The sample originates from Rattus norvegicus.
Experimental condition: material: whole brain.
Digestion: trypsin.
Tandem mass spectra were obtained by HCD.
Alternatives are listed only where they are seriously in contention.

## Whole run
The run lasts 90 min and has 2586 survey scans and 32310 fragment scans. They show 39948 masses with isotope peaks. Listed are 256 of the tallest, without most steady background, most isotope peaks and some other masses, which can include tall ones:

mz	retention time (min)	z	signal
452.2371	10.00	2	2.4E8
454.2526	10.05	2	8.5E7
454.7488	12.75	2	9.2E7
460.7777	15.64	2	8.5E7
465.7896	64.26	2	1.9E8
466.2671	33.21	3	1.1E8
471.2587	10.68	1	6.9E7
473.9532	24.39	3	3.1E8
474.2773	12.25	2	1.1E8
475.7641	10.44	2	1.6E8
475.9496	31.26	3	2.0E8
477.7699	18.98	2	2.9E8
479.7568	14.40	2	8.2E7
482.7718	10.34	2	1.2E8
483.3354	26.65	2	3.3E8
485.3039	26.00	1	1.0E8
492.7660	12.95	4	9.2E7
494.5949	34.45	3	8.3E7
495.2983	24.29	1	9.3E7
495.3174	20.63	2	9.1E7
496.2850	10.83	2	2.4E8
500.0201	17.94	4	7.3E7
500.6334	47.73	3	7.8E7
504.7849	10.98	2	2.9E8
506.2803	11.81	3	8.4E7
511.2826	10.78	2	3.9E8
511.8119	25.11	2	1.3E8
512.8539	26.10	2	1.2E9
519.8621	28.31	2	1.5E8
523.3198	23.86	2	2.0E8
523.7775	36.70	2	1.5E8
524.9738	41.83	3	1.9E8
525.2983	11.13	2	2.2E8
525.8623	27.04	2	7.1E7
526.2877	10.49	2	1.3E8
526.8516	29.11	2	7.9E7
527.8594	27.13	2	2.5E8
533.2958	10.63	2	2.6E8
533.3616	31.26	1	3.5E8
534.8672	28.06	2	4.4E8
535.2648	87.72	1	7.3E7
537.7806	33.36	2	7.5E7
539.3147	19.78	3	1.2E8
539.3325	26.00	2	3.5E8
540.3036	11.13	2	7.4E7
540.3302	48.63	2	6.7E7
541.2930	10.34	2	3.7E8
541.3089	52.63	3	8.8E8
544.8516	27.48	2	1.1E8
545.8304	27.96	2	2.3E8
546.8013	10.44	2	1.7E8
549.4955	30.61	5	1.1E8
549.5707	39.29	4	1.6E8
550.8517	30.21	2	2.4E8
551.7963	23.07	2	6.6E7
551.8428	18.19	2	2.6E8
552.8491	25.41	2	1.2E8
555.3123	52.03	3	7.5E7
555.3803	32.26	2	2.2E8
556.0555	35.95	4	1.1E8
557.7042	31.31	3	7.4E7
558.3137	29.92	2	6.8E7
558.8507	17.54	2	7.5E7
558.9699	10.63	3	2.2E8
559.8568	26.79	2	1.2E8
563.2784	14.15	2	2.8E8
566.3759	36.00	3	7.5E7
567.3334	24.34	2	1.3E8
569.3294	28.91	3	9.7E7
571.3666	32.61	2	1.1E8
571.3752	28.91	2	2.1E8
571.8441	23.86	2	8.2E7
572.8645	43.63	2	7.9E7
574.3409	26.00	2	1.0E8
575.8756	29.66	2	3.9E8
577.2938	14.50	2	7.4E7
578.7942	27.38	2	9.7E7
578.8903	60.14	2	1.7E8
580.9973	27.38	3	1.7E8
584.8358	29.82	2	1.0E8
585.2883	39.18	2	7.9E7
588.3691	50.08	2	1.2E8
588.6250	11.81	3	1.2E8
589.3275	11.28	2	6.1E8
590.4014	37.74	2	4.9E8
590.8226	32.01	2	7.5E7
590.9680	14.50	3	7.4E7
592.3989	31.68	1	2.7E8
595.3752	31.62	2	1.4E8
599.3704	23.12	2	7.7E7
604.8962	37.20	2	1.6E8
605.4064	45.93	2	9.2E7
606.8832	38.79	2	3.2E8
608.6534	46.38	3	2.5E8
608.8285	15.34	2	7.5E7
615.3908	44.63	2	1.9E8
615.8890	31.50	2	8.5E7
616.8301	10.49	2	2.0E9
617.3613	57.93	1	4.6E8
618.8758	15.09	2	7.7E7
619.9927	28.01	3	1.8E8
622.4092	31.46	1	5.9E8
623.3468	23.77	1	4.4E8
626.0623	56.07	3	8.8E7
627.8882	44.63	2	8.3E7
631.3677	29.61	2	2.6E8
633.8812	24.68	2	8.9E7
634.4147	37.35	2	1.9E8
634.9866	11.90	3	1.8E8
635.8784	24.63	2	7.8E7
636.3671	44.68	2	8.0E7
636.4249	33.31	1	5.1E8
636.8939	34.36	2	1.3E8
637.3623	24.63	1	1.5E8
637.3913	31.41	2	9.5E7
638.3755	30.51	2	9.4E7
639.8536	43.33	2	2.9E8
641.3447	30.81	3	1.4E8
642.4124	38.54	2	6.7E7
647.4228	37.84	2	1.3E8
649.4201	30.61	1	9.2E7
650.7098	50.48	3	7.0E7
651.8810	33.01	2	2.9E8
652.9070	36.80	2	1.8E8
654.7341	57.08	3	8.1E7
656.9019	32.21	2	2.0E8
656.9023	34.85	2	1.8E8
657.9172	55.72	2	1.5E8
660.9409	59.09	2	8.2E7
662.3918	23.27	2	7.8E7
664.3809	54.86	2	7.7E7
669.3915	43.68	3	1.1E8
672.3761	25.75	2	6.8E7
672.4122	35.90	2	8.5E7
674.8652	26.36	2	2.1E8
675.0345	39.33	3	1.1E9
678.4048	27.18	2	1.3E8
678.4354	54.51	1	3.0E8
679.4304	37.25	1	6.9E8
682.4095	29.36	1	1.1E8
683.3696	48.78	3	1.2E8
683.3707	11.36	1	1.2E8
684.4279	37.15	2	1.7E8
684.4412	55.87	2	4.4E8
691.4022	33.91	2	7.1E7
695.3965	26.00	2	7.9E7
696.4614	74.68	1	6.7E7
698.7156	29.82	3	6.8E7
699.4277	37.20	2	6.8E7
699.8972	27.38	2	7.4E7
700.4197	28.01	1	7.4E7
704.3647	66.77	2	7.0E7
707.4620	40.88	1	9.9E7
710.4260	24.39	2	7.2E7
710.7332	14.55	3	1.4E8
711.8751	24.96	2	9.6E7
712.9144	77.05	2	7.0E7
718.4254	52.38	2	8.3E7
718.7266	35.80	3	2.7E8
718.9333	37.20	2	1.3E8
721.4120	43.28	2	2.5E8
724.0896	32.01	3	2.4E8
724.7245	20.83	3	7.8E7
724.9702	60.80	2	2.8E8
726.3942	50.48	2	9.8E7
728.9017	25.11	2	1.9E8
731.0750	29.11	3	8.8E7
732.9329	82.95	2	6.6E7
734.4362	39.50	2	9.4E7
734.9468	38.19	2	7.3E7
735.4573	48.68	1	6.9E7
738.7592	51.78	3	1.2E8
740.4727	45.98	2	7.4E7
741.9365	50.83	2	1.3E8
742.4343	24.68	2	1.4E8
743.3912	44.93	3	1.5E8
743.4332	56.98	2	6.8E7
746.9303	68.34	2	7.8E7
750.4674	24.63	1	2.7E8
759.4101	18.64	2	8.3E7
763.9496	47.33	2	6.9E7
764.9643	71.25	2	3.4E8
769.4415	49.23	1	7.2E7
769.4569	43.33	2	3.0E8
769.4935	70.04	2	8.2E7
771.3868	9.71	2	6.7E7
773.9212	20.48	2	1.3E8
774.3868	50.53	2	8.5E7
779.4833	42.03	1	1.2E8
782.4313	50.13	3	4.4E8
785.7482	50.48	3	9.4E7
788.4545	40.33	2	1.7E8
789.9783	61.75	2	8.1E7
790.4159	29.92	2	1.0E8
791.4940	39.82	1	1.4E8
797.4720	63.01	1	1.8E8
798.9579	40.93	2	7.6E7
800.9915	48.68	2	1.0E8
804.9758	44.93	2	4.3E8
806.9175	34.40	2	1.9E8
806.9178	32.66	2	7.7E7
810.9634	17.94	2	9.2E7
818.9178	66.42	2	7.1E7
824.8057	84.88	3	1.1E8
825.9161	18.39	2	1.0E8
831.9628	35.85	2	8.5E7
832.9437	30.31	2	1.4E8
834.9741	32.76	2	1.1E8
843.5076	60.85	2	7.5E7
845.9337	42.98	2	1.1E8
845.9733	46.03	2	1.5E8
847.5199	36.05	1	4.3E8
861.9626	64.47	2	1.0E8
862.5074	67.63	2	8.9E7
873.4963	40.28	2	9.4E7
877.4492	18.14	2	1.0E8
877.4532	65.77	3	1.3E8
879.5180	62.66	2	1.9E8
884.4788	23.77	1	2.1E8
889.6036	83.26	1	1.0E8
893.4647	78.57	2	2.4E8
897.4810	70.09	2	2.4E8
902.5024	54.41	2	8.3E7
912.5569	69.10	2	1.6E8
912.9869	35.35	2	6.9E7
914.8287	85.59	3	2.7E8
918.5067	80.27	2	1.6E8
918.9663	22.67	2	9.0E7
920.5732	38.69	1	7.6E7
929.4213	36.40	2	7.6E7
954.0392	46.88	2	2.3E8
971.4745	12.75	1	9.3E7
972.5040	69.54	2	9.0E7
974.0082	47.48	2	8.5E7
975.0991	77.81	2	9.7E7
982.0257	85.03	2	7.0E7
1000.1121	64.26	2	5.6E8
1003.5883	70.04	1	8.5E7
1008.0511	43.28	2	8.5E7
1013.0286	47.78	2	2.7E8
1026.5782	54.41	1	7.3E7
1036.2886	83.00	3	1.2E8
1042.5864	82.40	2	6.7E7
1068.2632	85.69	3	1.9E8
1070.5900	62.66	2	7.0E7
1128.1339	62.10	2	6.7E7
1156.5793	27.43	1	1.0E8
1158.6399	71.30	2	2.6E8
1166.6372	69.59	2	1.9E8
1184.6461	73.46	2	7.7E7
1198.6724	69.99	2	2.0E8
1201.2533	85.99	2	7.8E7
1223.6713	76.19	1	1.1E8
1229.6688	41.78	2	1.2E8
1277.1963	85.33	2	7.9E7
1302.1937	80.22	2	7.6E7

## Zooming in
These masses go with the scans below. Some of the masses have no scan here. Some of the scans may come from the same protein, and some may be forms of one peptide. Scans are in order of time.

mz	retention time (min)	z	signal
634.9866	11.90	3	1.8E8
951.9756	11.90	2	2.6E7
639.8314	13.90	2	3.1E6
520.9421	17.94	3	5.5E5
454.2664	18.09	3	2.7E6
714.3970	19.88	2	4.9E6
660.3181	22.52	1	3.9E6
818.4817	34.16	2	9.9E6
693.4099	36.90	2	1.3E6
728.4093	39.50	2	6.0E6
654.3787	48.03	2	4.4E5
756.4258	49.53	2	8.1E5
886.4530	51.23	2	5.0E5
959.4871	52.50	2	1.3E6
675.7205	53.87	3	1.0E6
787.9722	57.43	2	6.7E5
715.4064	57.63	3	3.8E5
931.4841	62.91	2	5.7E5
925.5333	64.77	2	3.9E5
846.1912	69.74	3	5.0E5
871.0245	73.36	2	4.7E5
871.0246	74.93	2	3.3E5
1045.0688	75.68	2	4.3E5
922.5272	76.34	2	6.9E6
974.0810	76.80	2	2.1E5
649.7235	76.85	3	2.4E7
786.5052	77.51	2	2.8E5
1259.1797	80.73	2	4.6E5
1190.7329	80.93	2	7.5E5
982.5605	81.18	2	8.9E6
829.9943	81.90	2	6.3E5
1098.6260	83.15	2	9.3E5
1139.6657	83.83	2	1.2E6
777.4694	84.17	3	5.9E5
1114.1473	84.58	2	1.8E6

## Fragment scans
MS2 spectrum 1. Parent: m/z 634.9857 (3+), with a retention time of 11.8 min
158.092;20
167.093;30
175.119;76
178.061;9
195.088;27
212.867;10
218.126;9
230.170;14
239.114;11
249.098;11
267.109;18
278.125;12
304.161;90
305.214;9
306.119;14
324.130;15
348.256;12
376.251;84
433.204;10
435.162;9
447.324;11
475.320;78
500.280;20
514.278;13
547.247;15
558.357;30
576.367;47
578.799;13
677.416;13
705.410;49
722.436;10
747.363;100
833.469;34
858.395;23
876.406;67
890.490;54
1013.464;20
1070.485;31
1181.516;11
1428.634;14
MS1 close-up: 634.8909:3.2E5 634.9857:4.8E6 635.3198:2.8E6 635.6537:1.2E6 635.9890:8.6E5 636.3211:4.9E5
Identified fragments: 175.119 -> y1+, 304.161 -> y2+, 433.204 -> y3+, 547.247 -> y4+, 747.363 -> y6+, 876.406 -> y7+, 1013.464 -> y8+, 1070.485 -> y9+, 1428.634 -> y12+, 376.251 -> b1+, 475.320 -> b2+, 576.367 -> b3+, 705.410 -> b4+, 833.469 -> b5+, 890.490 -> b6+, 514.278 -> b7++, 578.799 -> b8++, 158.092 -> y1-NH3+, 858.395 -> y7-H2O+, 1181.516 -> y10-NH3+, 558.357 -> b3-H2O+, 348.256 -> a1+, 447.324 -> a2+, 677.416 -> a4+, 167.093 -> int GH-CO, 195.088 -> int GH, 239.114 -> int HE-CO, 249.098 -> int HE-H2O, 267.109 -> int HE, 306.119 -> int GHE-H2O, 324.130 -> int GHE, 305.214 -> tag ion
Proposed sequence: (tmtpro)-AVTEQGHELSNEER
Est. probability: 0.99
Not ruled out: none found
From: 14-3-3 protein beta/alpha (Ywhab, P35213)

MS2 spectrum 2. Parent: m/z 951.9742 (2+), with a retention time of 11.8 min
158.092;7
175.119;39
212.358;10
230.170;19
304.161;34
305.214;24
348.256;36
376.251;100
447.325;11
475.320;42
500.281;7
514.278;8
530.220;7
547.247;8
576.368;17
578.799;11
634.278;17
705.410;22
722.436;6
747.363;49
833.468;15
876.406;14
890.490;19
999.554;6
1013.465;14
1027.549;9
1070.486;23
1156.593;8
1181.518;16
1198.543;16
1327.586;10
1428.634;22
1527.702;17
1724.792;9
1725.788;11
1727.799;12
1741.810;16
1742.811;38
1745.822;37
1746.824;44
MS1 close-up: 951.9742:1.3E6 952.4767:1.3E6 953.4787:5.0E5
The same neutral mass as scan 1, at another charge and at about the same time. Shared peaks include that scan's y1+, y2+, y4+, y6+, y7+, y8+, y9+ and y12+.
Identified fragments: 175.119 -> y1+, 304.161 -> y2+, 547.247 -> y4+, 634.278 -> y5+, 747.363 -> y6+, 876.406 -> y7+, 1013.465 -> y8+, 1070.486 -> y9+, 1198.543 -> y10+, 1327.586 -> y11+, 1428.634 -> y12+, 1527.702 -> y13+, 376.251 -> b1+, 475.320 -> b2+, 576.368 -> b3+, 705.410 -> b4+, 833.468 -> b5+, 890.490 -> b6+, 1027.549 -> b7+, 514.278 -> b7++, 1156.593 -> b8+, 578.799 -> b8++, 158.092 -> y1-NH3+, 530.220 -> y4-NH3+, 1181.518 -> y10-NH3+, 348.256 -> a1+, 447.325 -> a2+, 999.554 -> a7+, 305.214 -> tag ion
Proposed sequence: (tmtpro)-AVTEQGHELSNEER
Est. probability: 0.99
Not ruled out: none found
From: 14-3-3 protein beta/alpha (Ywhab, P35213)

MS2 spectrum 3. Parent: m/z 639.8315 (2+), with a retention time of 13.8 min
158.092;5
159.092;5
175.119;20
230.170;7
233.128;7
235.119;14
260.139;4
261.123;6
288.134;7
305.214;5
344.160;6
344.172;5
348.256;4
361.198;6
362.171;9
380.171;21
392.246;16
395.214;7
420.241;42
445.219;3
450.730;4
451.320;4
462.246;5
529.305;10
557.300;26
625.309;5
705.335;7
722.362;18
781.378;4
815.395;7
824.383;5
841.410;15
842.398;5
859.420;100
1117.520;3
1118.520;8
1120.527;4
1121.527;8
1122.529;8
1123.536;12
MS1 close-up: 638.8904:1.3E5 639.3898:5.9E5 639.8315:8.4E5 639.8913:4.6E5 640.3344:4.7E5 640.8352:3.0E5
Identified fragments: 175.119 -> y1+, 361.198 -> y2+, 462.246 -> y3+, 625.309 -> y4+, 722.362 -> y5+, 859.420 -> y6+, 420.241 -> b1+, 557.300 -> b2+, 158.092 -> y1-NH3+, 344.172 -> y2-NH3+, 445.219 -> y3-NH3+, 705.335 -> y5-NH3+, 841.410 -> y6-H2O+, 842.398 -> y6-NH3+, 450.730 -> b5-H2O++, 392.246 -> a1+, 529.305 -> a2+, 233.128 -> int PY-CO, 235.119 -> int HP, 260.139 -> int TW-CO, 261.123 -> int PY, 288.134 -> int TW, 344.160 -> int PYT-H2O, 362.171 -> int PYT, 159.092 -> W immonium, 305.214 -> tag ion
Proposed sequence: (tmtpro)-DHPYTWR
Est. probability: 0.99
Not ruled out: none found
From: Protein phosphatase methylesterase 1 (Ppme1, Q4FZT2)

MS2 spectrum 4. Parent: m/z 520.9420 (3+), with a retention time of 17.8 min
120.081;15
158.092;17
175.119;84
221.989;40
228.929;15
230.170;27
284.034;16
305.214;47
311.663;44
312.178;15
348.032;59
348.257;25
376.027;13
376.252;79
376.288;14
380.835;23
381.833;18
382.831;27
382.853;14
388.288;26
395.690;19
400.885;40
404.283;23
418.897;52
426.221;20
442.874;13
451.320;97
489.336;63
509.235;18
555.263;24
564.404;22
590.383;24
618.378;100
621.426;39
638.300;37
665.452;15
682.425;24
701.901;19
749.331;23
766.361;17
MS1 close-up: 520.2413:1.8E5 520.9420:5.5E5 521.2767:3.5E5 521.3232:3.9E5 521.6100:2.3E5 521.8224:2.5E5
Identified fragments: 175.119 -> y1+, 312.178 -> y2+, 426.221 -> y3+, 555.263 -> y4+, 376.252 -> b1+, 489.336 -> b2+, 618.378 -> b3+, 158.092 -> y1-NH3+, 638.300 -> y5-CH4SO+, 766.361 -> y6-CH4SO+, 348.257 -> a1+, 590.383 -> a3+, 305.214 -> tag ion
Proposed sequence: (tmtpro)-ALELQM(ox)ENHR
Est. probability: 0.99
Not ruled out: none found
From: Kinesin family member 5A (Kif5a, A0A0G2K0Q2)

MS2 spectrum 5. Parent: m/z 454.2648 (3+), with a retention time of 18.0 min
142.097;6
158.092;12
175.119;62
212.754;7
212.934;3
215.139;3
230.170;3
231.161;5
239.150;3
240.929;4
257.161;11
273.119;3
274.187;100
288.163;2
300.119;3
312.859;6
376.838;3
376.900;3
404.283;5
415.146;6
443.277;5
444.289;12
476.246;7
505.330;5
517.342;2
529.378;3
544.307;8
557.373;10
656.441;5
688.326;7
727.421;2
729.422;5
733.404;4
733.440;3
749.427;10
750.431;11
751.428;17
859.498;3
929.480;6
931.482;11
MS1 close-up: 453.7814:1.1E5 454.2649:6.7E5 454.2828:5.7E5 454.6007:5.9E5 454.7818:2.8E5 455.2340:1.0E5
Identified fragments: 175.119 -> y1+, 274.187 -> y2+, 476.246 -> y4+, 688.326 -> y6+, 231.161 -> b1++, 443.277 -> b5++, 544.307 -> b7++, 158.092 -> y1-NH3+, 257.161 -> y2-NH3+, 557.373 -> b2-NH3+, 656.441 -> b3-NH3+, 300.119 -> int PDS, 415.146 -> int PDSD
Proposed sequence: (tmtpro)-RLVPDSDVR
Est. probability: 0.90
Not ruled out: none found
From: Hexokinase-1 (Hk1, P05708)

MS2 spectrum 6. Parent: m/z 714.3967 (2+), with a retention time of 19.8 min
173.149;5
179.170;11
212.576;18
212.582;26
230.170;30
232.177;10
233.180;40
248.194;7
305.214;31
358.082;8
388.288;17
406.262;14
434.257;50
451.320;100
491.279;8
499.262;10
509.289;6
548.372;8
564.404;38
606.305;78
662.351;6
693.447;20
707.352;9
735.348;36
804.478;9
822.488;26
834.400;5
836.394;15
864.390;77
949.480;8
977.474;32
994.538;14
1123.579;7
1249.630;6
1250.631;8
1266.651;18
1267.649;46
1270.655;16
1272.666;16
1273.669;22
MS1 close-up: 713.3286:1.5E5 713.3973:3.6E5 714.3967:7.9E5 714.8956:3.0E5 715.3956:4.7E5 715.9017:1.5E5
Identified fragments: 451.320 -> y1+, 564.404 -> y2+, 693.447 -> y3+, 822.488 -> y4+, 994.538 -> y6+, 434.257 -> b1+, 491.279 -> b2+, 606.305 -> b3+, 735.348 -> b4+, 864.390 -> b5+, 977.474 -> b6+, 804.478 -> y4-H2O+, 406.262 -> a1+, 707.352 -> a4+, 836.394 -> a5+, 949.480 -> a6+, 305.214 -> tag ion
Proposed sequence: (tmtpro)-EGDEEIK(tmtpro)
Est. probability: 0.99
Not ruled out: none found
From: Rho guanine nucleotide exchange factor 33 (Arhgef33, A0ABK0L5X8)

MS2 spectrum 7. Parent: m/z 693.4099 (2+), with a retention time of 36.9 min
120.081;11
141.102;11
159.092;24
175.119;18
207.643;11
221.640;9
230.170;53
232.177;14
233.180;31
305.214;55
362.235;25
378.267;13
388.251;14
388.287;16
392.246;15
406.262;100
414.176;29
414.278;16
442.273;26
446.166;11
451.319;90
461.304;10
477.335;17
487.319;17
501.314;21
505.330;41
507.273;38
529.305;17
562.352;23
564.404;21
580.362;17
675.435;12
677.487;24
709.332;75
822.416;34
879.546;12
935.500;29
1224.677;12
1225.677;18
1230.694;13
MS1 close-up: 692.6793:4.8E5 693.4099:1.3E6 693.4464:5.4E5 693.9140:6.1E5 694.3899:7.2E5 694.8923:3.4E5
Identified fragments: 451.319 -> y1+, 564.404 -> y2+, 677.487 -> y3+, 879.546 -> y5+, 392.246 -> b1+, 507.273 -> b2+, 709.332 -> b4+, 822.416 -> b5+, 935.500 -> b6+, 388.251 -> y4-NH3++, 305.214 -> tag ion
Proposed sequence: (tmtpro)-SDSDLLK(tmtpro)
Est. probability: 0.65
Not ruled out: none found
From: SWI/SNF-related matrix-associated actin-dependent regulator of chromatin subfamily A containing DEAD/H box 1 (Smarcad1, D3Z9Z9), if the peptide is right

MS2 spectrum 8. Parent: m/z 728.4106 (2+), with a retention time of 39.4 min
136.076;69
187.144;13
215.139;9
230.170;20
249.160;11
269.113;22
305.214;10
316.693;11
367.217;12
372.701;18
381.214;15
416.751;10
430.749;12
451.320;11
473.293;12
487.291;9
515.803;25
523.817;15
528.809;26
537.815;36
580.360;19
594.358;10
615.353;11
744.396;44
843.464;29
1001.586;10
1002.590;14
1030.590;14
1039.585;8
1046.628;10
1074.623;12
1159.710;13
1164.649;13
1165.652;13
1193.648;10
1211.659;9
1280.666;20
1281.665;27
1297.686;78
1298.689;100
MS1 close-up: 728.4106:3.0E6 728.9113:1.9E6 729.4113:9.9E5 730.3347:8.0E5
Identified fragments: 269.113 -> y2+, 381.214 -> b5++, 430.749 -> b6++, 487.291 -> b7++, 1074.623 -> b8+, 537.815 -> b8++, 594.358 -> b9++, 615.353 -> b4-NH3+, 744.396 -> b5-NH3+, 372.701 -> b5-NH3++, 843.464 -> b6-NH3+, 528.809 -> b8-H2O++, 1046.628 -> a8+, 136.076 -> Y immonium, 305.214 -> tag ion
Proposed sequence: (tmtpro)-GGGREVITIYS
Est. probability: 0.99
Not ruled out: none found
From: Solute carrier family 12 member 5 (Slc12a5, Q63633) (or a close relative)

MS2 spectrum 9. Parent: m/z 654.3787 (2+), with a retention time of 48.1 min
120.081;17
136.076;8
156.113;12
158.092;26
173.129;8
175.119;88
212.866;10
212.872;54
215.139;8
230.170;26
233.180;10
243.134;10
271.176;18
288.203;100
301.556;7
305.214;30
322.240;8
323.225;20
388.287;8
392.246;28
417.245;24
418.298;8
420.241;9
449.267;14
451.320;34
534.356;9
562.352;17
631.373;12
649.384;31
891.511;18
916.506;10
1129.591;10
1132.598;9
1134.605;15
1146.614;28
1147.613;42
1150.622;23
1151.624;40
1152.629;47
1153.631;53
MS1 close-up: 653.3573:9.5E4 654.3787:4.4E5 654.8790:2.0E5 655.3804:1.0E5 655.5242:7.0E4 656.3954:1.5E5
Identified fragments: 175.119 -> y1+, 288.203 -> y2+, 417.245 -> y3+, 916.506 -> y8+, 392.246 -> b1+, 449.267 -> b2+, 562.352 -> b3+, 649.384 -> b4+, 891.511 -> b6+, 158.092 -> y1-NH3+, 271.176 -> y2-NH3+, 631.373 -> b4-H2O+, 534.356 -> a3+, 215.139 -> int LE-CO, 243.134 -> int LE, 305.214 -> tag ion
Proposed sequence: (tmtpro)-SGLSLEELR
Est. probability: 0.99
Not ruled out: none found
From: Kinesin-like protein KIF1B (Kif1b, O88658)

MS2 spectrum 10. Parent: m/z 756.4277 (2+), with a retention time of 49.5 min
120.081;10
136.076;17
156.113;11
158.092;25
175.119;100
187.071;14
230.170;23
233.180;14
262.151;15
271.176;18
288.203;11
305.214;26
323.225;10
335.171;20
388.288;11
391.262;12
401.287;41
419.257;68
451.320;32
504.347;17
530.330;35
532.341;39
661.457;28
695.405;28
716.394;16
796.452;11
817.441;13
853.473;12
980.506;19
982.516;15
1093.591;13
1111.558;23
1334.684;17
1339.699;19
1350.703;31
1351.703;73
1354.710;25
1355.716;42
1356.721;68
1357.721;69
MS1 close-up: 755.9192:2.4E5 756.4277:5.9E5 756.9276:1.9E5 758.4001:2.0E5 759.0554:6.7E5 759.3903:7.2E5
Identified fragments: 175.119 -> y1+, 288.203 -> y2+, 401.287 -> y3+, 530.330 -> y4+, 716.394 -> y6+, 817.441 -> y7+, 980.506 -> y8+, 1093.591 -> y9+, 419.257 -> b1+, 532.341 -> b2+, 695.405 -> b3+, 796.452 -> b4+, 853.473 -> b5+, 982.516 -> b6+, 1111.558 -> b7+, 158.092 -> y1-NH3+, 271.176 -> y2-NH3+, 391.262 -> a1+, 504.347 -> a2+, 187.071 -> int GE, 136.076 -> Y immonium, 305.214 -> tag ion
Proposed sequence: (tmtpro)-NIYTGEEILR
Est. probability: 0.90
Not ruled out: none found
From: Vascular endothelial growth factor receptor 1 (Flt1, P53767)

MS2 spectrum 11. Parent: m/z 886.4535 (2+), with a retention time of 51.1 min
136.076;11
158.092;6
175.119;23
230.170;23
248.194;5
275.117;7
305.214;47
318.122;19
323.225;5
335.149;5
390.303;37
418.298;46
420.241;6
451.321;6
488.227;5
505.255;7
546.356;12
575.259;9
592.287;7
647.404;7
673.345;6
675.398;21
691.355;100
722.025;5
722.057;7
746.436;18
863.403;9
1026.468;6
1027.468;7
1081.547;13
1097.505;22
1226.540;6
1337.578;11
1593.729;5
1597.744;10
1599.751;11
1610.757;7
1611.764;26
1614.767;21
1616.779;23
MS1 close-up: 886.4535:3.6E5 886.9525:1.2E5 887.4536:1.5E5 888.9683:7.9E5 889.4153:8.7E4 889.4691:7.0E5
Identified fragments: 175.119 -> y1+, 335.149 -> y2+, 505.255 -> y4+, 592.287 -> y5+, 691.355 -> y6+, 863.403 -> y8+, 1026.468 -> y9+, 1097.505 -> y10+, 1226.540 -> y11+, 418.298 -> b1+, 546.356 -> b2+, 675.398 -> b3+, 746.436 -> b4+, 1081.547 -> b7+, 158.092 -> y1-NH3+, 318.122 -> y2-NH3+, 488.227 -> y4-NH3+, 575.259 -> y5-NH3+, 673.345 -> y6-H2O+, 1337.578 -> y12-NH3+, 390.303 -> a1+, 647.404 -> a3+, 136.076 -> Y immonium, 305.214 -> tag ion, 1027.468 -> y9+ M+1
Proposed sequence: (tmtpro)-IQEAYGDVSGLC(cam)R
Est. probability: 0.99
Not ruled out: none found
From: Plasma membrane calcium-transporting ATPase 3 (Atp2b3, Q64568)

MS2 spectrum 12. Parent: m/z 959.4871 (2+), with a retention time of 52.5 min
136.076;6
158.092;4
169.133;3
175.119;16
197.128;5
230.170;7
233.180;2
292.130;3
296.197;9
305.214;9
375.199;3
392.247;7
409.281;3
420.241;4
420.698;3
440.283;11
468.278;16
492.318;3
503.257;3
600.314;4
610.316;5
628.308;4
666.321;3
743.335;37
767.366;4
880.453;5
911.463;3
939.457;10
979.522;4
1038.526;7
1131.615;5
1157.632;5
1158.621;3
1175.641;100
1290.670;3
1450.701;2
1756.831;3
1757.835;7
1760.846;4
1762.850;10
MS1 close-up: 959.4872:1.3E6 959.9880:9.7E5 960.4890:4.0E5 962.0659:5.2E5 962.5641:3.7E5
Identified fragments: 175.119 -> y1+, 375.199 -> y3+, 503.257 -> y4+, 666.321 -> y5+, 767.366 -> y6+, 880.453 -> y7+, 979.522 -> y8+, 1175.641 -> y10+, 1290.670 -> y11+, 1450.701 -> y12+, 468.278 -> b1+, 628.308 -> b2+, 743.335 -> b3+, 939.457 -> b5+, 1038.526 -> b6+, 158.092 -> y1-NH3+, 1157.632 -> y10-H2O+, 1158.621 -> y10-NH3+, 440.283 -> a1+, 600.314 -> a2+, 911.463 -> a5+, 169.133 -> int PV-CO, 197.128 -> int PV, 292.130 -> int YQ, 296.197 -> int PVV, 409.281 -> int PVVL, 136.076 -> Y immonium, 305.214 -> tag ion
Proposed sequence: (tmtpro)-YC(cam)DPVVLTYQAER
Est. probability: 0.99
Not ruled out: none found
From: CCR4-NOT transcription complex, subunit 1 (Cnot1, G3V7M0)

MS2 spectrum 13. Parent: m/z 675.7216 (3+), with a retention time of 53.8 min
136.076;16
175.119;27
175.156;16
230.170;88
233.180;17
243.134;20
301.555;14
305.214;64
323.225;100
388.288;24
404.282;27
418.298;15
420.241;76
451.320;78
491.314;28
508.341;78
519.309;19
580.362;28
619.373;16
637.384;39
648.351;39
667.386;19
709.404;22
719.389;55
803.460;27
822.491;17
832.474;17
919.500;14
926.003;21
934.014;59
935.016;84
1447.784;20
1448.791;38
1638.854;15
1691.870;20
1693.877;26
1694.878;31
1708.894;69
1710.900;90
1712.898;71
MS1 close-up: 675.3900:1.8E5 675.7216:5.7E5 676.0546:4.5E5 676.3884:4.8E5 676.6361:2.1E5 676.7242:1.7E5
Identified fragments: 451.320 -> y1+, 580.362 -> y2+, 709.404 -> y3+, 822.491 -> y4+, 803.460 -> y11++, 420.241 -> b1+, 519.309 -> b2+, 648.351 -> b3+, 719.389 -> b4+, 832.474 -> b5+, 919.500 -> b6+, 491.314 -> a2+, 305.214 -> tag ion
Proposed sequence: (tmtpro)-DVEALSQRLEEK(tmtpro)
Est. probability: 0.99
Not ruled out: none found
From: Myosin-10 (Myh10, Q9JLT0)

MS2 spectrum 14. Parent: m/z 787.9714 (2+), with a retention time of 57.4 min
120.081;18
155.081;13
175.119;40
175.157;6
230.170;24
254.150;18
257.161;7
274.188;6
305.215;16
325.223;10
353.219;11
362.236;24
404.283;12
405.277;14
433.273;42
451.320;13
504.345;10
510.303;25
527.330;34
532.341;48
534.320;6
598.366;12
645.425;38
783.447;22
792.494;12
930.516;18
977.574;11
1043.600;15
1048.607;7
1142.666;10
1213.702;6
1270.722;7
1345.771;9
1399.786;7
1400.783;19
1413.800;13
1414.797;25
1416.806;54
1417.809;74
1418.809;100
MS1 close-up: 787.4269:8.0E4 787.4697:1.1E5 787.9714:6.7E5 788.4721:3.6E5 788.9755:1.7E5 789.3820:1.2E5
Identified fragments: 175.119 -> y1+, 274.188 -> y2+, 527.330 -> y5+, 598.366 -> y6+, 783.447 -> y8+, 930.516 -> y9+, 1043.600 -> y10+, 1142.666 -> y11+, 1213.702 -> y12+, 362.236 -> b1+, 433.273 -> b2+, 532.341 -> b3+, 645.425 -> b4+, 792.494 -> b5+, 977.574 -> b7+, 1048.607 -> b8+, 257.161 -> y2-NH3+, 510.303 -> y5-NH3+, 405.277 -> a2+, 504.345 -> a3+, 155.081 -> int PG, 254.150 -> int PGV, 353.219 -> int PGVV, 120.081 -> F immonium, 305.215 -> tag ion
Proposed sequence: (tmtpro)-GAVLFGQAPGVVR
Est. probability: 0.99
Not ruled out: none found
From: Heat shock protein family A (Hsp70) member 12B (Hspa12b, A0A8I5Y935)

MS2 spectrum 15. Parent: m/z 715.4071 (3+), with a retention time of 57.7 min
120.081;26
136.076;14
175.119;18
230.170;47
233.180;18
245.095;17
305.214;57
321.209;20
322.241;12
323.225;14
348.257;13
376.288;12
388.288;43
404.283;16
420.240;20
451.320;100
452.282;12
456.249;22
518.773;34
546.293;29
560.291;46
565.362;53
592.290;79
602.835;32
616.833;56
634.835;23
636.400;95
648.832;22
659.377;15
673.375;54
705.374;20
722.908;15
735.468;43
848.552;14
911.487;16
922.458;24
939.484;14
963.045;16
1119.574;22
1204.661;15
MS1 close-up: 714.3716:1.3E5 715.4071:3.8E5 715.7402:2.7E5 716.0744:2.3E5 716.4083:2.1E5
Identified fragments: 451.320 -> y1+, 565.362 -> y2+, 636.400 -> y3+, 735.468 -> y4+, 848.552 -> y5+, 420.240 -> b1+, 939.484 -> b5+, 518.773 -> b6++, 592.290 -> b7++, 648.832 -> b8++, 922.458 -> b5-NH3+, 1119.574 -> b7-CH4SO+, 911.487 -> a5+, 245.095 -> int PM(ox), 120.081 -> F immonium, 305.214 -> tag ion
Proposed sequence: (tmtpro)-DRESFPM(ox)ILVANK(tmtpro)
Est. probability: 0.99
Not ruled out: none found
From: Ras-related protein M-Ras (Mras, P97538)

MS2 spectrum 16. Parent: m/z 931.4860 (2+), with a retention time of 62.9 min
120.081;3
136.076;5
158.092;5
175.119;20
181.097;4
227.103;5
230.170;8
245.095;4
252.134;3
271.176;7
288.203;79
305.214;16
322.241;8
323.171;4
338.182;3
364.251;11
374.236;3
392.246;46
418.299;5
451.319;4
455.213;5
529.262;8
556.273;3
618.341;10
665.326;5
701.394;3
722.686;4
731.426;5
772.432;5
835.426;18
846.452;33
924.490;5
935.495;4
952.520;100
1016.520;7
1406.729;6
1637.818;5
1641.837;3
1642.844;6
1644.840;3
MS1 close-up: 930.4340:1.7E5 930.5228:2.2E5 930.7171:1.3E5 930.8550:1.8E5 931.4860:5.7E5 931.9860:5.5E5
Identified fragments: 175.119 -> y1+, 288.203 -> y2+, 701.394 -> y6+, 772.432 -> y7+, 1016.520 -> y9+, 392.246 -> b1+, 618.341 -> b3+, 731.426 -> b4+, 846.452 -> b5+, 158.092 -> y1-NH3+, 271.176 -> y2-NH3+, 952.520 -> y9-CH4SO+, 1406.729 -> y13-CH4SO+, 364.251 -> a1+, 227.103 -> int PE, 245.095 -> int PM(ox), 455.213 -> int PELD, 305.214 -> tag ion
Proposed sequence: (tmtpro)-SPELDPM(ox)AALNDIR
Est. probability: 0.99
Not ruled out: none found
From: N-chimaerin (Chn1, P30337)

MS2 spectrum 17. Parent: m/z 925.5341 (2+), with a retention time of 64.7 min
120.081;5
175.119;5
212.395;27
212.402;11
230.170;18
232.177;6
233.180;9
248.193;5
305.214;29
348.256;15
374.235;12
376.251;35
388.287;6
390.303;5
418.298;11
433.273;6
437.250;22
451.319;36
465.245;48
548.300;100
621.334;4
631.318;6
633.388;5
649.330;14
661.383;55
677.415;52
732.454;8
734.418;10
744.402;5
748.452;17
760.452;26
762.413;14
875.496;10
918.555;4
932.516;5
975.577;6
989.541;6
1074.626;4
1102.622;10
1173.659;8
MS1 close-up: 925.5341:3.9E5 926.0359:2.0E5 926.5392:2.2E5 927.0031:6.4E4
Identified fragments: 451.319 -> y1+, 677.415 -> y3+, 748.452 -> y4+, 918.555 -> y6+, 975.577 -> y7+, 465.245 -> b1+, 649.330 -> b3+, 762.413 -> b4+, 875.496 -> b5+, 932.516 -> b6+, 989.541 -> b7+, 1102.622 -> b8+, 1173.659 -> b9+, 631.318 -> b3-H2O+, 744.402 -> b4-H2O+, 437.250 -> a1+, 621.334 -> a3+, 734.418 -> a4+, 1074.626 -> a8+, 305.214 -> tag ion
Proposed sequence: (tmtpro)-C(cam)PSILGGLAPEK(tmtpro)
Est. probability: 0.99
Not ruled out: none found
From: CCR4-NOT transcription complex, subunit 1 (Cnot1, G3V7M0)

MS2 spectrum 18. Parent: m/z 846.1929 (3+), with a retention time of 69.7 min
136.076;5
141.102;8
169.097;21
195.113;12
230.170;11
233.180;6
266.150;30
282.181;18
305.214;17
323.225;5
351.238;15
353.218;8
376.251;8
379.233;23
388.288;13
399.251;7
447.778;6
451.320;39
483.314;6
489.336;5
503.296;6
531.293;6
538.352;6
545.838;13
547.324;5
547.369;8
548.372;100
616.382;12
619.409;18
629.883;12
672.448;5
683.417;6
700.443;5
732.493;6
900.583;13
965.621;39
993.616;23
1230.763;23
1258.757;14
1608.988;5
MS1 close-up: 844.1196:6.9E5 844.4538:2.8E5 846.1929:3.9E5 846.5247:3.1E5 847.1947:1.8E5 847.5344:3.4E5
Identified fragments: 451.320 -> y1+, 548.372 -> y2+, 619.409 -> y3+, 732.493 -> y4+, 900.583 -> y6+, 700.443 -> b4+, 399.251 -> b5++, 447.778 -> b6++, 993.616 -> b7+, 545.838 -> b8++, 1258.757 -> b10+, 629.883 -> b10++, 683.417 -> b4-NH3+, 672.448 -> a4+, 965.621 -> a7+, 1230.763 -> a10+, 141.102 -> int AP-CO, 169.097 -> int AP, 195.113 -> int PP, 266.150 -> int PAP, 282.181 -> int PAL, 353.218 -> int ALPA, 379.233 -> int PPAL, 531.293 -> int PPAPPA, 547.324 -> int PAPPAL, 305.214 -> tag ion
Proposed sequence: (tmtpro)-RAPAPPVPPAPPALPALAPK(tmtpro)
Est. probability: 0.99
Not ruled out: none found
From: EH domain binding protein 1 (Ehbp1, F1LVX2)

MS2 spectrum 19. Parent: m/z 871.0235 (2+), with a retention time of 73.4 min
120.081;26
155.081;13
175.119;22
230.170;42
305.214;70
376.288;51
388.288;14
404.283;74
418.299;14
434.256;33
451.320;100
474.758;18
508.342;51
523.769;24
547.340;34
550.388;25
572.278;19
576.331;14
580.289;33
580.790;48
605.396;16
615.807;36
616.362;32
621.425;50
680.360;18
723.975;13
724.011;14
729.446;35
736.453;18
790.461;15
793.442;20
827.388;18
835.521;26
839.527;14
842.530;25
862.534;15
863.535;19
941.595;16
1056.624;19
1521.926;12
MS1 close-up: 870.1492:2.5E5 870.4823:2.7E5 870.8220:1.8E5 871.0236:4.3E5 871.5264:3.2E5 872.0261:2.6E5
Identified fragments: 451.320 -> y1+, 550.388 -> y2+, 621.425 -> y3+, 736.453 -> y4+, 835.521 -> y5+, 404.283 -> b1+, 680.360 -> b3+, 793.442 -> b4+, 616.362 -> b3-CH4SO+, 729.446 -> b4-CH4SO+, 842.530 -> b5-CH4SO+, 941.595 -> b6-CH4SO+, 1056.624 -> b7-CH4SO+, 376.288 -> a1+, 305.214 -> tag ion
Proposed sequence: (tmtpro)-VM(ox)EIIVDAVK(tmtpro)
Est. probability: 0.99
Not ruled out: none found
From: ribonucleoside-diphosphate reductase (Rrm2b, D4ADQ1)

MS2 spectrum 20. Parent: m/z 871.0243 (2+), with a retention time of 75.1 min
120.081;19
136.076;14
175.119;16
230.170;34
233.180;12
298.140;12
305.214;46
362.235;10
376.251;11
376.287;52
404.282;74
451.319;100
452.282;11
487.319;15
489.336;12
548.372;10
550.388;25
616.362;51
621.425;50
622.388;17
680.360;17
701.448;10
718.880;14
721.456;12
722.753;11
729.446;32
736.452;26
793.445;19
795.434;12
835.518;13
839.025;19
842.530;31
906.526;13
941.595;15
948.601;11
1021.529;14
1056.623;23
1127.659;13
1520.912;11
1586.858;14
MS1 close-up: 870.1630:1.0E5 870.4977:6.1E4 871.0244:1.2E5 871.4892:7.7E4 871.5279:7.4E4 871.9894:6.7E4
Same precursor as scan 19, but 2 min later. Recurring here: scan 19's b1+, b3+, b4+, y1+, y2+, y3+, y4+ and y5+.
Identified fragments: 451.319 -> y1+, 550.388 -> y2+, 621.425 -> y3+, 736.452 -> y4+, 835.518 -> y5+, 948.601 -> y6+, 404.282 -> b1+, 680.360 -> b3+, 793.445 -> b4+, 906.526 -> b5+, 487.319 -> b2-CH4SO+, 616.362 -> b3-CH4SO+, 729.446 -> b4-CH4SO+, 842.530 -> b5-CH4SO+, 941.595 -> b6-CH4SO+, 1056.623 -> b7-CH4SO+, 1127.659 -> b8-CH4SO+, 376.287 -> a1+, 839.025 -> prec-CH4SO++, 305.214 -> tag ion
Proposed sequence: (tmtpro)-VM(ox)EIIVDAVK(tmtpro)
Est. probability: 0.99
Not ruled out: none found
From: ribonucleoside-diphosphate reductase (Rrm2b, D4ADQ1)

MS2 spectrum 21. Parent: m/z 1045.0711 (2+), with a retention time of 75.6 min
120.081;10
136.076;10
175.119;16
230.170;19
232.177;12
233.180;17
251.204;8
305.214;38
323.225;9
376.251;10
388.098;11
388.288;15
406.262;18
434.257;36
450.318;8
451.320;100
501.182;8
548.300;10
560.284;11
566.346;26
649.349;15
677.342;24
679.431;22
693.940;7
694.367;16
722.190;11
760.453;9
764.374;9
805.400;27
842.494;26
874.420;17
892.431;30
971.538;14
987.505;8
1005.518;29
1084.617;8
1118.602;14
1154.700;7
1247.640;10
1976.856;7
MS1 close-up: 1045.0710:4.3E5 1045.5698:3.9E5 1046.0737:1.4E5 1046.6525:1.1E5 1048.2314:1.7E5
Identified fragments: 451.320 -> y1+, 566.346 -> y2+, 679.431 -> y3+, 842.494 -> y4+, 971.538 -> y5+, 1084.617 -> y6+, 434.257 -> b1+, 548.300 -> b2+, 677.342 -> b3+, 805.400 -> b4+, 892.431 -> b5+, 1005.518 -> b6+, 1118.602 -> b7+, 1247.640 -> b8+, 874.420 -> b5-H2O+, 987.505 -> b6-H2O+, 406.262 -> a1+, 649.349 -> a3+, 136.076 -> Y immonium, 305.214 -> tag ion
Proposed sequence: (tmtpro)-ENEQSLLEYLDK(tmtpro)
Est. probability: 0.99
Not ruled out: none found
From: DNA mismatch repair protein (Msh6, D4A0U9)

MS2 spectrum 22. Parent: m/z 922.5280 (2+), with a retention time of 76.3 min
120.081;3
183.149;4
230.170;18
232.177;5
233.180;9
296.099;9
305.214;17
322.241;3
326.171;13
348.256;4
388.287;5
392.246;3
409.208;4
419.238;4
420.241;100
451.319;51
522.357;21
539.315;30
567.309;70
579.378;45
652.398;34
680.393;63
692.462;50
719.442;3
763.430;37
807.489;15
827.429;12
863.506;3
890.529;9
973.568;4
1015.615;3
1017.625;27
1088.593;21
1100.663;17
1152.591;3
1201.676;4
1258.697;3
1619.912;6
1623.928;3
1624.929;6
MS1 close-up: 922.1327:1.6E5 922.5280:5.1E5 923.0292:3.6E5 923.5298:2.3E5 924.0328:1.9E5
Identified fragments: 451.319 -> y1+, 522.357 -> y2+, 579.378 -> y3+, 692.462 -> y4+, 807.489 -> y5+, 1017.625 -> y7+, 420.241 -> b1+, 567.309 -> b2+, 680.393 -> b3+, 827.429 -> b4+, 1152.591 -> b7+, 1100.663 -> y8-CH4SO+, 763.430 -> b4-CH4SO+, 973.568 -> b6-CH4SO+, 1088.593 -> b7-CH4SO+, 1201.676 -> b8-CH4SO+, 1258.697 -> b9-CH4SO+, 392.246 -> a1+, 539.315 -> a2+, 652.398 -> a3+, 890.529 -> prec-CH4SO++, 326.171 -> int PLD, 120.081 -> F immonium, 305.214 -> tag ion
Proposed sequence: (tmtpro)-DFIM(ox)PLDLGAK(tmtpro)
Est. probability: 0.99
Not ruled out: none found
From: D-2-hydroxyglutarate dehydrogenase, mitochondrial (D2hgdh, P84850)

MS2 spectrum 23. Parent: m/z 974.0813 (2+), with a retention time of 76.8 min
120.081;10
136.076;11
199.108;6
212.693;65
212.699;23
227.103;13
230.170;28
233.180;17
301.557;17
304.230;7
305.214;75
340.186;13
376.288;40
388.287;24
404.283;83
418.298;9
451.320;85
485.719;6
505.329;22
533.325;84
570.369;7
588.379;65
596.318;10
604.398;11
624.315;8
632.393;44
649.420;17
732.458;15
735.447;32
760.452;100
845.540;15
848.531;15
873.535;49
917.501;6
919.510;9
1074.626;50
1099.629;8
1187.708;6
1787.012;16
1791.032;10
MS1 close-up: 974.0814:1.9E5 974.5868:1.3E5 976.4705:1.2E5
Identified fragments: 451.320 -> y1+, 588.379 -> y2+, 735.447 -> y3+, 848.531 -> y4+, 1074.626 -> y6+, 1187.708 -> y7+, 404.283 -> b1+, 533.325 -> b2+, 632.393 -> b3+, 760.452 -> b4+, 873.535 -> b5+, 1099.629 -> b7+, 570.369 -> y2-H2O+, 376.288 -> a1+, 505.329 -> a2+, 604.398 -> a3+, 732.458 -> a4+, 845.540 -> a5+, 199.108 -> int PE-CO, 227.103 -> int PE, 340.186 -> int LPE, 624.315 -> int PELFH, 120.081 -> F immonium, 305.214 -> tag ion
Proposed sequence: (tmtpro)-VEVQLPELFHK(tmtpro)
Est. probability: 0.99
Not ruled out: none found
From: Voltage-gated potassium channel subunit beta-2 (Kcnab2, P62483)

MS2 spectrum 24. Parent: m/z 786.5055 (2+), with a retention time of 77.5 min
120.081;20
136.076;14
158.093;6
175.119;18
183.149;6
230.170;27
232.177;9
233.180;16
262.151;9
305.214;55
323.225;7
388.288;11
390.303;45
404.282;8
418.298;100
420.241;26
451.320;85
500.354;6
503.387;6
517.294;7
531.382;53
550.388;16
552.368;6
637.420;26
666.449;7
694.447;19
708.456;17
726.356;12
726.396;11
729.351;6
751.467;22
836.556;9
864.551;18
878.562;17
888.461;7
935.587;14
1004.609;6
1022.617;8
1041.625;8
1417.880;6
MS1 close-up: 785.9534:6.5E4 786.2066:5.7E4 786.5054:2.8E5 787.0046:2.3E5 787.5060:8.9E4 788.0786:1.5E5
Identified fragments: 451.320 -> y1+, 550.388 -> y2+, 637.420 -> y3+, 708.456 -> y4+, 878.562 -> y6+, 1041.625 -> y7+, 418.298 -> b1+, 531.382 -> b2+, 694.447 -> b3+, 751.467 -> b4+, 864.551 -> b5+, 935.587 -> b6+, 1022.617 -> b7+, 1004.609 -> b7-H2O+, 390.303 -> a1+, 503.387 -> a2+, 666.449 -> a3+, 836.556 -> a5+, 136.076 -> Y immonium, 305.214 -> tag ion
Proposed sequence: (tmtpro)-LLYGLASVK(tmtpro)
Est. probability: 0.99
Not ruled out: none found
From: Glutamyl aminopeptidase (Enpep, P50123)

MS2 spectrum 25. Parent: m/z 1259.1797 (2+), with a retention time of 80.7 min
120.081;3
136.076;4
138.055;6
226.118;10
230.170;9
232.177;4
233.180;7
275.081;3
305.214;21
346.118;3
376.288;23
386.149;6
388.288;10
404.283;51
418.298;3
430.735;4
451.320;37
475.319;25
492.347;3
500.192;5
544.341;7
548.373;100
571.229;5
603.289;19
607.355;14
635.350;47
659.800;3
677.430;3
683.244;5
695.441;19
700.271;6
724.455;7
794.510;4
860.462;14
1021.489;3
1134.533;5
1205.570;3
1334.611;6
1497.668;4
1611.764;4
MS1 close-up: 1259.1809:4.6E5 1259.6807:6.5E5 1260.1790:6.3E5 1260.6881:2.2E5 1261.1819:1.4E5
Identified fragments: 451.320 -> y1+, 548.373 -> y2+, 695.441 -> y3+, 794.510 -> y4+, 404.283 -> b1+, 475.319 -> b2+, 635.350 -> b3+, 860.462 -> b5+, 1134.533 -> b7+, 1205.570 -> b8+, 1334.611 -> b9+, 1497.668 -> b10+, 677.430 -> y3-H2O+, 376.288 -> a1+, 607.355 -> a3+, 226.118 -> int PQ, 275.081 -> int C(cam)N, 346.118 -> int C(cam)NA, 386.149 -> int C(cam)PQ, 500.192 -> int PQC(cam)N, 571.229 -> int PQC(cam)NA, 700.271 -> int PQC(cam)NAE, 120.081 -> F immonium, 136.076 -> Y immonium, 305.214 -> tag ion
Proposed sequence: (tmtpro)-VAC(cam)PQC(cam)NAEYLIVFPK(tmtpro)
Est. probability: 0.99
Not ruled out: none found
From: E3 ubiquitin-protein ligase MARCHF5 (Marchf5, B0BNF6)

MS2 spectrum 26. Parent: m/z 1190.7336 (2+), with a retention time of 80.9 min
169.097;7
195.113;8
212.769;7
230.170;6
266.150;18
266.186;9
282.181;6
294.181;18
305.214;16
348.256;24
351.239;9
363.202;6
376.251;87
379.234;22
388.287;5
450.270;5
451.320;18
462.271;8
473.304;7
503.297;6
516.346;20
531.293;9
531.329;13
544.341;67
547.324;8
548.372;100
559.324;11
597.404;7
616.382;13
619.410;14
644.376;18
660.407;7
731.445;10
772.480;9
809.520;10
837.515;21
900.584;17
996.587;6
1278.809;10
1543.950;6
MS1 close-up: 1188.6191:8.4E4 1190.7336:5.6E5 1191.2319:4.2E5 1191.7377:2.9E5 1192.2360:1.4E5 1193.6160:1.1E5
Relative to scan 18, the neutral mass is about 156.10 Da lighter. Shared peaks include scan 18's y1+, y2+, y3+ and y6+. Shifted by that mass: scan 18's b4+ to 544.341 (b3+ here), b7+ to 837.515 (b6+ here).
Identified fragments: 451.320 -> y1+, 548.372 -> y2+, 619.410 -> y3+, 900.584 -> y6+, 1278.809 -> y10+, 1543.950 -> y13+, 772.480 -> y13++, 376.251 -> b1+, 473.304 -> b2+, 544.341 -> b3+, 837.515 -> b6+, 348.256 -> a1+, 516.346 -> a3+, 809.520 -> a6+, 169.097 -> int PA, 195.113 -> int PP, 266.150 -> int PAP, 282.181 -> int PAL, 294.181 -> int PPV, 363.202 -> int PAPP, 379.234 -> int PPAL, 450.270 -> int PALPA, 462.271 -> int PAPPV, 531.293 -> int PPAPPA, 547.324 -> int PAPPAL, 559.324 -> int PAPPVP, 305.214 -> tag ion
Proposed sequence: (tmtpro)-APAPPVPPAPPALPALAPK(tmtpro)
Est. probability: 0.99
Not ruled out: none found
From: EH domain binding protein 1 (Ehbp1, F1LVX2)

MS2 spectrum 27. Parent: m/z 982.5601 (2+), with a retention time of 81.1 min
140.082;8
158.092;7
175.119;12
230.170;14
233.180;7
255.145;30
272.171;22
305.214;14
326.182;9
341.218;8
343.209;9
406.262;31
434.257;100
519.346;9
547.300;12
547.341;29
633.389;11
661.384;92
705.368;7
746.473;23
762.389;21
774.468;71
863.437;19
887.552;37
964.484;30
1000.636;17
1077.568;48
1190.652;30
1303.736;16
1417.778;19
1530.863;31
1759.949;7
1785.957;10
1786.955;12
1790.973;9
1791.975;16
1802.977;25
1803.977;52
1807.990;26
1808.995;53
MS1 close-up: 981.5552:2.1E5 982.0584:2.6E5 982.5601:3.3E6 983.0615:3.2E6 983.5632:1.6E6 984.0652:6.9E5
Identified fragments: 175.119 -> y1+, 272.171 -> y2+, 343.209 -> y3+, 547.300 -> y5+, 705.368 -> y7+, 762.389 -> y8+, 863.437 -> y9+, 964.484 -> y10+, 1077.568 -> y11+, 1190.652 -> y12+, 1303.736 -> y13+, 1417.778 -> y14+, 1530.863 -> y15+, 434.257 -> b1+, 547.341 -> b2+, 661.384 -> b3+, 774.468 -> b4+, 887.552 -> b5+, 1000.636 -> b6+, 158.092 -> y1-NH3+, 255.145 -> y2-NH3+, 326.182 -> y3-NH3+, 406.262 -> a1+, 519.346 -> a2+, 633.389 -> a3+, 746.473 -> a4+, 341.218 -> int LNL, 305.214 -> tag ion
Proposed sequence: (tmtpro)-ELNLILTTGGTGFAPR
Est. probability: 0.99
Not ruled out: none found
From: Gephyrin (Gphn, Q03555)

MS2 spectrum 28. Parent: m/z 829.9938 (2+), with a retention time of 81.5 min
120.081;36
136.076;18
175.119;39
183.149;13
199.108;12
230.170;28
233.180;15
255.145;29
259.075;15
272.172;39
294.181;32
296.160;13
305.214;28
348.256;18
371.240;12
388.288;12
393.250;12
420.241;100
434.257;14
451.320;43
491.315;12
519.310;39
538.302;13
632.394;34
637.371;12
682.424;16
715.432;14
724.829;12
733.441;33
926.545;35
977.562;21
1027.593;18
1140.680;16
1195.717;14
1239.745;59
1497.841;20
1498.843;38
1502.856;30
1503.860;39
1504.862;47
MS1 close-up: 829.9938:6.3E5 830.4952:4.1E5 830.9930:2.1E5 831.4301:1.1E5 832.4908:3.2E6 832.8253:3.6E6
Identified fragments: 175.119 -> y1+, 272.172 -> y2+, 371.240 -> y3+, 682.424 -> y6+, 926.545 -> y8+, 1027.593 -> y9+, 1140.680 -> y10+, 1239.745 -> y11+, 420.241 -> b1+, 519.310 -> b2+, 632.394 -> b3+, 733.441 -> b4+, 977.562 -> b6+, 255.145 -> y2-NH3+, 715.432 -> b4-H2O+, 491.315 -> a2+, 199.108 -> int TP, 120.081 -> F immonium, 305.214 -> tag ion
Proposed sequence: (tmtpro)-DVLTPFPLTVPR
Est. probability: 0.99
Not ruled out: none found
From: Plexin-B1 (Plxnb1, D3ZDX5)

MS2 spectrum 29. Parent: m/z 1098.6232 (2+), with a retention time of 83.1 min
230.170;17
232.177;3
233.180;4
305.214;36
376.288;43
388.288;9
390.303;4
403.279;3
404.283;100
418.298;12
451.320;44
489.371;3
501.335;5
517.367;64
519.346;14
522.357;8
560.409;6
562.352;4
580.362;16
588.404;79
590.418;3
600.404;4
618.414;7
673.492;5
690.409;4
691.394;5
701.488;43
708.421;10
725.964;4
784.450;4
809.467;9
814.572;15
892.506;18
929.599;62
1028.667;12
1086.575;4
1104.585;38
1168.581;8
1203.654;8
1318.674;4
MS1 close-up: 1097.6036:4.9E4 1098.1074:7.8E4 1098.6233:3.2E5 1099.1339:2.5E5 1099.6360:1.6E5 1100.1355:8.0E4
Identified fragments: 451.320 -> y1+, 580.362 -> y2+, 708.421 -> y3+, 809.467 -> y4+, 1168.581 -> y7+, 404.283 -> b1+, 517.367 -> b2+, 588.404 -> b3+, 701.488 -> b4+, 814.572 -> b5+, 929.599 -> b6+, 1028.667 -> b7+, 562.352 -> y2-H2O+, 690.409 -> y3-H2O+, 691.394 -> y3-NH3+, 892.506 -> y5-CH4SO+, 1104.585 -> y7-CH4SO+, 1203.654 -> y8-CH4SO+, 1318.674 -> y9-CH4SO+, 376.288 -> a1+, 489.371 -> a2+, 560.409 -> a3+, 673.492 -> a4+, 305.214 -> tag ion
Proposed sequence: (tmtpro)-VLALLDVPDM(ox)TQEK(tmtpro)
Est. probability: 0.99
Not ruled out: none found
From: Golgi-resident adenosine 3',5'-bisphosphate 3'-phosphatase (Bpnt2, D4AD37)

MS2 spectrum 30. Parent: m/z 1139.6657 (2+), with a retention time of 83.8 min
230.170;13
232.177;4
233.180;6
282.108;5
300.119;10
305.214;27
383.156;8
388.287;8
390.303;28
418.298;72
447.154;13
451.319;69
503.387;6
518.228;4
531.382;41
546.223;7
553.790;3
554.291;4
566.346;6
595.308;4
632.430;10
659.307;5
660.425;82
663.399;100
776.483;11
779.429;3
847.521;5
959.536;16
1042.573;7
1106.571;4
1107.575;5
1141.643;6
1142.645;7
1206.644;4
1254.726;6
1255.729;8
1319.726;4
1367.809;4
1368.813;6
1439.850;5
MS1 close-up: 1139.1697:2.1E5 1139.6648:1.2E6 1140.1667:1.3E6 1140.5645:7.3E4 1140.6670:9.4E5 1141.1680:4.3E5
Identified fragments: 451.319 -> y1+, 566.346 -> y2+, 663.399 -> y3+, 776.483 -> y4+, 847.521 -> y5+, 418.298 -> b1+, 531.382 -> b2+, 660.425 -> b3+, 959.536 -> b6+, 1106.571 -> b7+, 1042.573 -> b7-CH4SO+, 1141.643 -> b8-CH4SO+, 1254.726 -> b9-CH4SO+, 1367.809 -> b10-CH4SO+, 390.303 -> a1+, 503.387 -> a2+, 632.430 -> a3+, 282.108 -> int PSD-H2O, 300.119 -> int PSD, 447.154 -> int PSDM(ox), 546.223 -> int PSDM(ox)V, 659.307 -> int PSDM(ox)VL, 305.214 -> tag ion, 1107.575 -> b7+ M+1, 1142.645 -> b8-CH4SO+ M+1, 1255.729 -> b9-CH4SO+ M+1, 1368.813 -> b10-CH4SO+ M+1
Proposed sequence: (tmtpro)-LLEPSDM(ox)VLLAIPDK(tmtpro)
Est. probability: 0.99
Not ruled out: none found
From: EH domain binding protein 1 (Ehbp1, F1LVX2)

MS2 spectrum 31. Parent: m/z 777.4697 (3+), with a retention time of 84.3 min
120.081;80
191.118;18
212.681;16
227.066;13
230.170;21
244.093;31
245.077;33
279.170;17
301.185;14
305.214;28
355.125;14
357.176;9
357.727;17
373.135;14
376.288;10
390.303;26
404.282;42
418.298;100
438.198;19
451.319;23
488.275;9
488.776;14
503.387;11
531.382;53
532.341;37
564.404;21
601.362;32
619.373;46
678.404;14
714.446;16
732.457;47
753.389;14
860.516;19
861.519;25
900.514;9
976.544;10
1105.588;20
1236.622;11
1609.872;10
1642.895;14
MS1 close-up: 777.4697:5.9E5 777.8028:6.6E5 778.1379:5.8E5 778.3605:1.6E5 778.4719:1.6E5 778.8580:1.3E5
Identified fragments: 451.319 -> y1+, 564.404 -> y2+, 900.514 -> y13++, 418.298 -> b1+, 531.382 -> b2+, 390.303 -> a1+, 503.387 -> a2+, 357.176 -> int QDI, 438.198 -> int PPQD, 305.214 -> tag ion
Proposed sequence: (tmtpro)-LIPPQDILRDVSDLK(tmtpro)
Est. probability: 0.90
Not ruled out: none found
From: Exocyst complex component 4 (Exoc4, Q62824)

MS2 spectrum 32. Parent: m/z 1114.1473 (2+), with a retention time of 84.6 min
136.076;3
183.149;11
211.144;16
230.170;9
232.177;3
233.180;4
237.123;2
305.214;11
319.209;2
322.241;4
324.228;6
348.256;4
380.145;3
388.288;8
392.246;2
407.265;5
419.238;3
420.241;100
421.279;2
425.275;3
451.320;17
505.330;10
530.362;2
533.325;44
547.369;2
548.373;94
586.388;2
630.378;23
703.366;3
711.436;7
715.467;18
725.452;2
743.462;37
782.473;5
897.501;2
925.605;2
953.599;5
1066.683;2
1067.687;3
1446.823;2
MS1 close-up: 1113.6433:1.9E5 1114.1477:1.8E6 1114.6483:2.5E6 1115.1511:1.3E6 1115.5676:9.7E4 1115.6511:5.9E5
Identified fragments: 451.320 -> y1+, 548.373 -> y2+, 711.436 -> y3+, 782.473 -> y4+, 897.501 -> y5+, 420.241 -> b1+, 533.325 -> b2+, 630.378 -> b3+, 743.462 -> b4+, 953.599 -> b6+, 1066.683 -> b7+, 530.362 -> y2-H2O+, 725.452 -> b4-H2O+, 392.246 -> a1+, 505.330 -> a2+, 715.467 -> a4+, 925.605 -> a6+, 183.149 -> int LP-CO, 211.144 -> int LP, 324.228 -> int LPI, 380.145 -> int TYD, 421.279 -> int LPIP, 425.275 -> int PLIT, 703.366 -> int PLITYD, 136.076 -> Y immonium, 305.214 -> tag ion
Proposed sequence: (tmtpro)-DLPIPLITYDAYPK(tmtpro)
Est. probability: 0.99
Not ruled out: none found
From: N-chimaerin (Chn1, P30337)

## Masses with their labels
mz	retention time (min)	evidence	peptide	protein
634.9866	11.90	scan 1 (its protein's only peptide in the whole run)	(tmtpro)-AVTEQGHELSNEER	Ywhab (rests on one peptide)
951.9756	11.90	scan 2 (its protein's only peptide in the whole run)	(tmtpro)-AVTEQGHELSNEER	Ywhab (rests on one peptide)
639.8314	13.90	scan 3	(tmtpro)-DHPYTWR	Ppme1
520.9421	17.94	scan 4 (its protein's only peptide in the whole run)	(tmtpro)-ALELQM(ox)ENHR	Kif5a (rests on one peptide)
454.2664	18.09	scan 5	(tmtpro)-RLVPDSDVR	Hk1
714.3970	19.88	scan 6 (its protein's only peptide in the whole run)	(tmtpro)-EGDEEIK(tmtpro)	Arhgef33 (rests on one peptide)
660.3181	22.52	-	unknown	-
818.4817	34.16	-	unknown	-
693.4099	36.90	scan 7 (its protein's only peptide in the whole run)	(tmtpro)-SDSDLLK(tmtpro) (uncertain)	Smarcad1, if the peptide is right (rests on one peptide)
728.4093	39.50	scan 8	(tmtpro)-GGGREVITIYS	Slc12a5 (or a close relative)
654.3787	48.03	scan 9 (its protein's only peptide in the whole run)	(tmtpro)-SGLSLEELR	Kif1b (rests on one peptide)
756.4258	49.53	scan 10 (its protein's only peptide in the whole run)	(tmtpro)-NIYTGEEILR	Flt1 (rests on one peptide)
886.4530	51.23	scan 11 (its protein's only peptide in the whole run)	(tmtpro)-IQEAYGDVSGLC(cam)R	Atp2b3 (rests on one peptide)
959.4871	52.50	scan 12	(tmtpro)-YC(cam)DPVVLTYQAER	Cnot1
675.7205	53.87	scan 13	(tmtpro)-DVEALSQRLEEK(tmtpro)	Myh10
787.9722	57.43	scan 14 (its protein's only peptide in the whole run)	(tmtpro)-GAVLFGQAPGVVR	Hspa12b (rests on one peptide)
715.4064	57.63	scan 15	(tmtpro)-DRESFPM(ox)ILVANK(tmtpro)	Mras
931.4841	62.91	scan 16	(tmtpro)-SPELDPM(ox)AALNDIR	Chn1
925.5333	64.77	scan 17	(tmtpro)-C(cam)PSILGGLAPEK(tmtpro)	Cnot1
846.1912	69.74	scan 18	(tmtpro)-RAPAPPVPPAPPALPALAPK(tmtpro)	Ehbp1
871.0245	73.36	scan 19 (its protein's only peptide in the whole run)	(tmtpro)-VM(ox)EIIVDAVK(tmtpro)	Rrm2b (rests on one peptide)
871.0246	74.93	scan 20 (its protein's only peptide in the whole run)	(tmtpro)-VM(ox)EIIVDAVK(tmtpro)	Rrm2b (rests on one peptide)
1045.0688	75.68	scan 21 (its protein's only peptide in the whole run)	(tmtpro)-ENEQSLLEYLDK(tmtpro)	Msh6 (rests on one peptide)
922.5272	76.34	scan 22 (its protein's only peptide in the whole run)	(tmtpro)-DFIM(ox)PLDLGAK(tmtpro)	D2hgdh (rests on one peptide)
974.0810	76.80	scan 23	(tmtpro)-VEVQLPELFHK(tmtpro)	Kcnab2
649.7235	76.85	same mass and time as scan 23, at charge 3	(tmtpro)-VEVQLPELFHK(tmtpro)	Kcnab2
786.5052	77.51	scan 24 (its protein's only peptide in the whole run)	(tmtpro)-LLYGLASVK(tmtpro)	Enpep (rests on one peptide)
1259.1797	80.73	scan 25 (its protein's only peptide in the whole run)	(tmtpro)-VAC(cam)PQC(cam)NAEYLIVFPK(tmtpro)	Marchf5 (rests on one peptide)
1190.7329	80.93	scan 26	(tmtpro)-APAPPVPPAPPALPALAPK(tmtpro)	Ehbp1
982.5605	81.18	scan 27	(tmtpro)-ELNLILTTGGTGFAPR	Gphn
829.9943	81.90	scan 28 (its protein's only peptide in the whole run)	(tmtpro)-DVLTPFPLTVPR	Plxnb1 (rests on one peptide)
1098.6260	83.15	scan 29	(tmtpro)-VLALLDVPDM(ox)TQEK(tmtpro)	Bpnt2
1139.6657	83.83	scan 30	(tmtpro)-LLEPSDM(ox)VLLAIPDK(tmtpro)	Ehbp1
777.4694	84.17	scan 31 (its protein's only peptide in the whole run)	(tmtpro)-LIPPQDILRDVSDLK(tmtpro)	Exoc4 (rests on one peptide)
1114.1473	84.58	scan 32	(tmtpro)-DLPIPLITYDAYPK(tmtpro)	Chn1

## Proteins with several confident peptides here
- Scans 12 and 17: 2 peptides of CCR4-NOT transcription complex, subunit 1 (Cnot1, G3V7M0). These scans cover residues 624-635 and 1540-1552 of its 2376 residues.
- Scans 16 and 32: 2 peptides of N-chimaerin (Chn1, P30337). These scans cover residues 224-237 and 304-317 of its 334 residues.
- Scans 18, 26 and 30: 3 peptides of EH domain binding protein 1 (Ehbp1, F1LVX2). These scans cover residues 398-417 and 524-538 of its 1227 residues.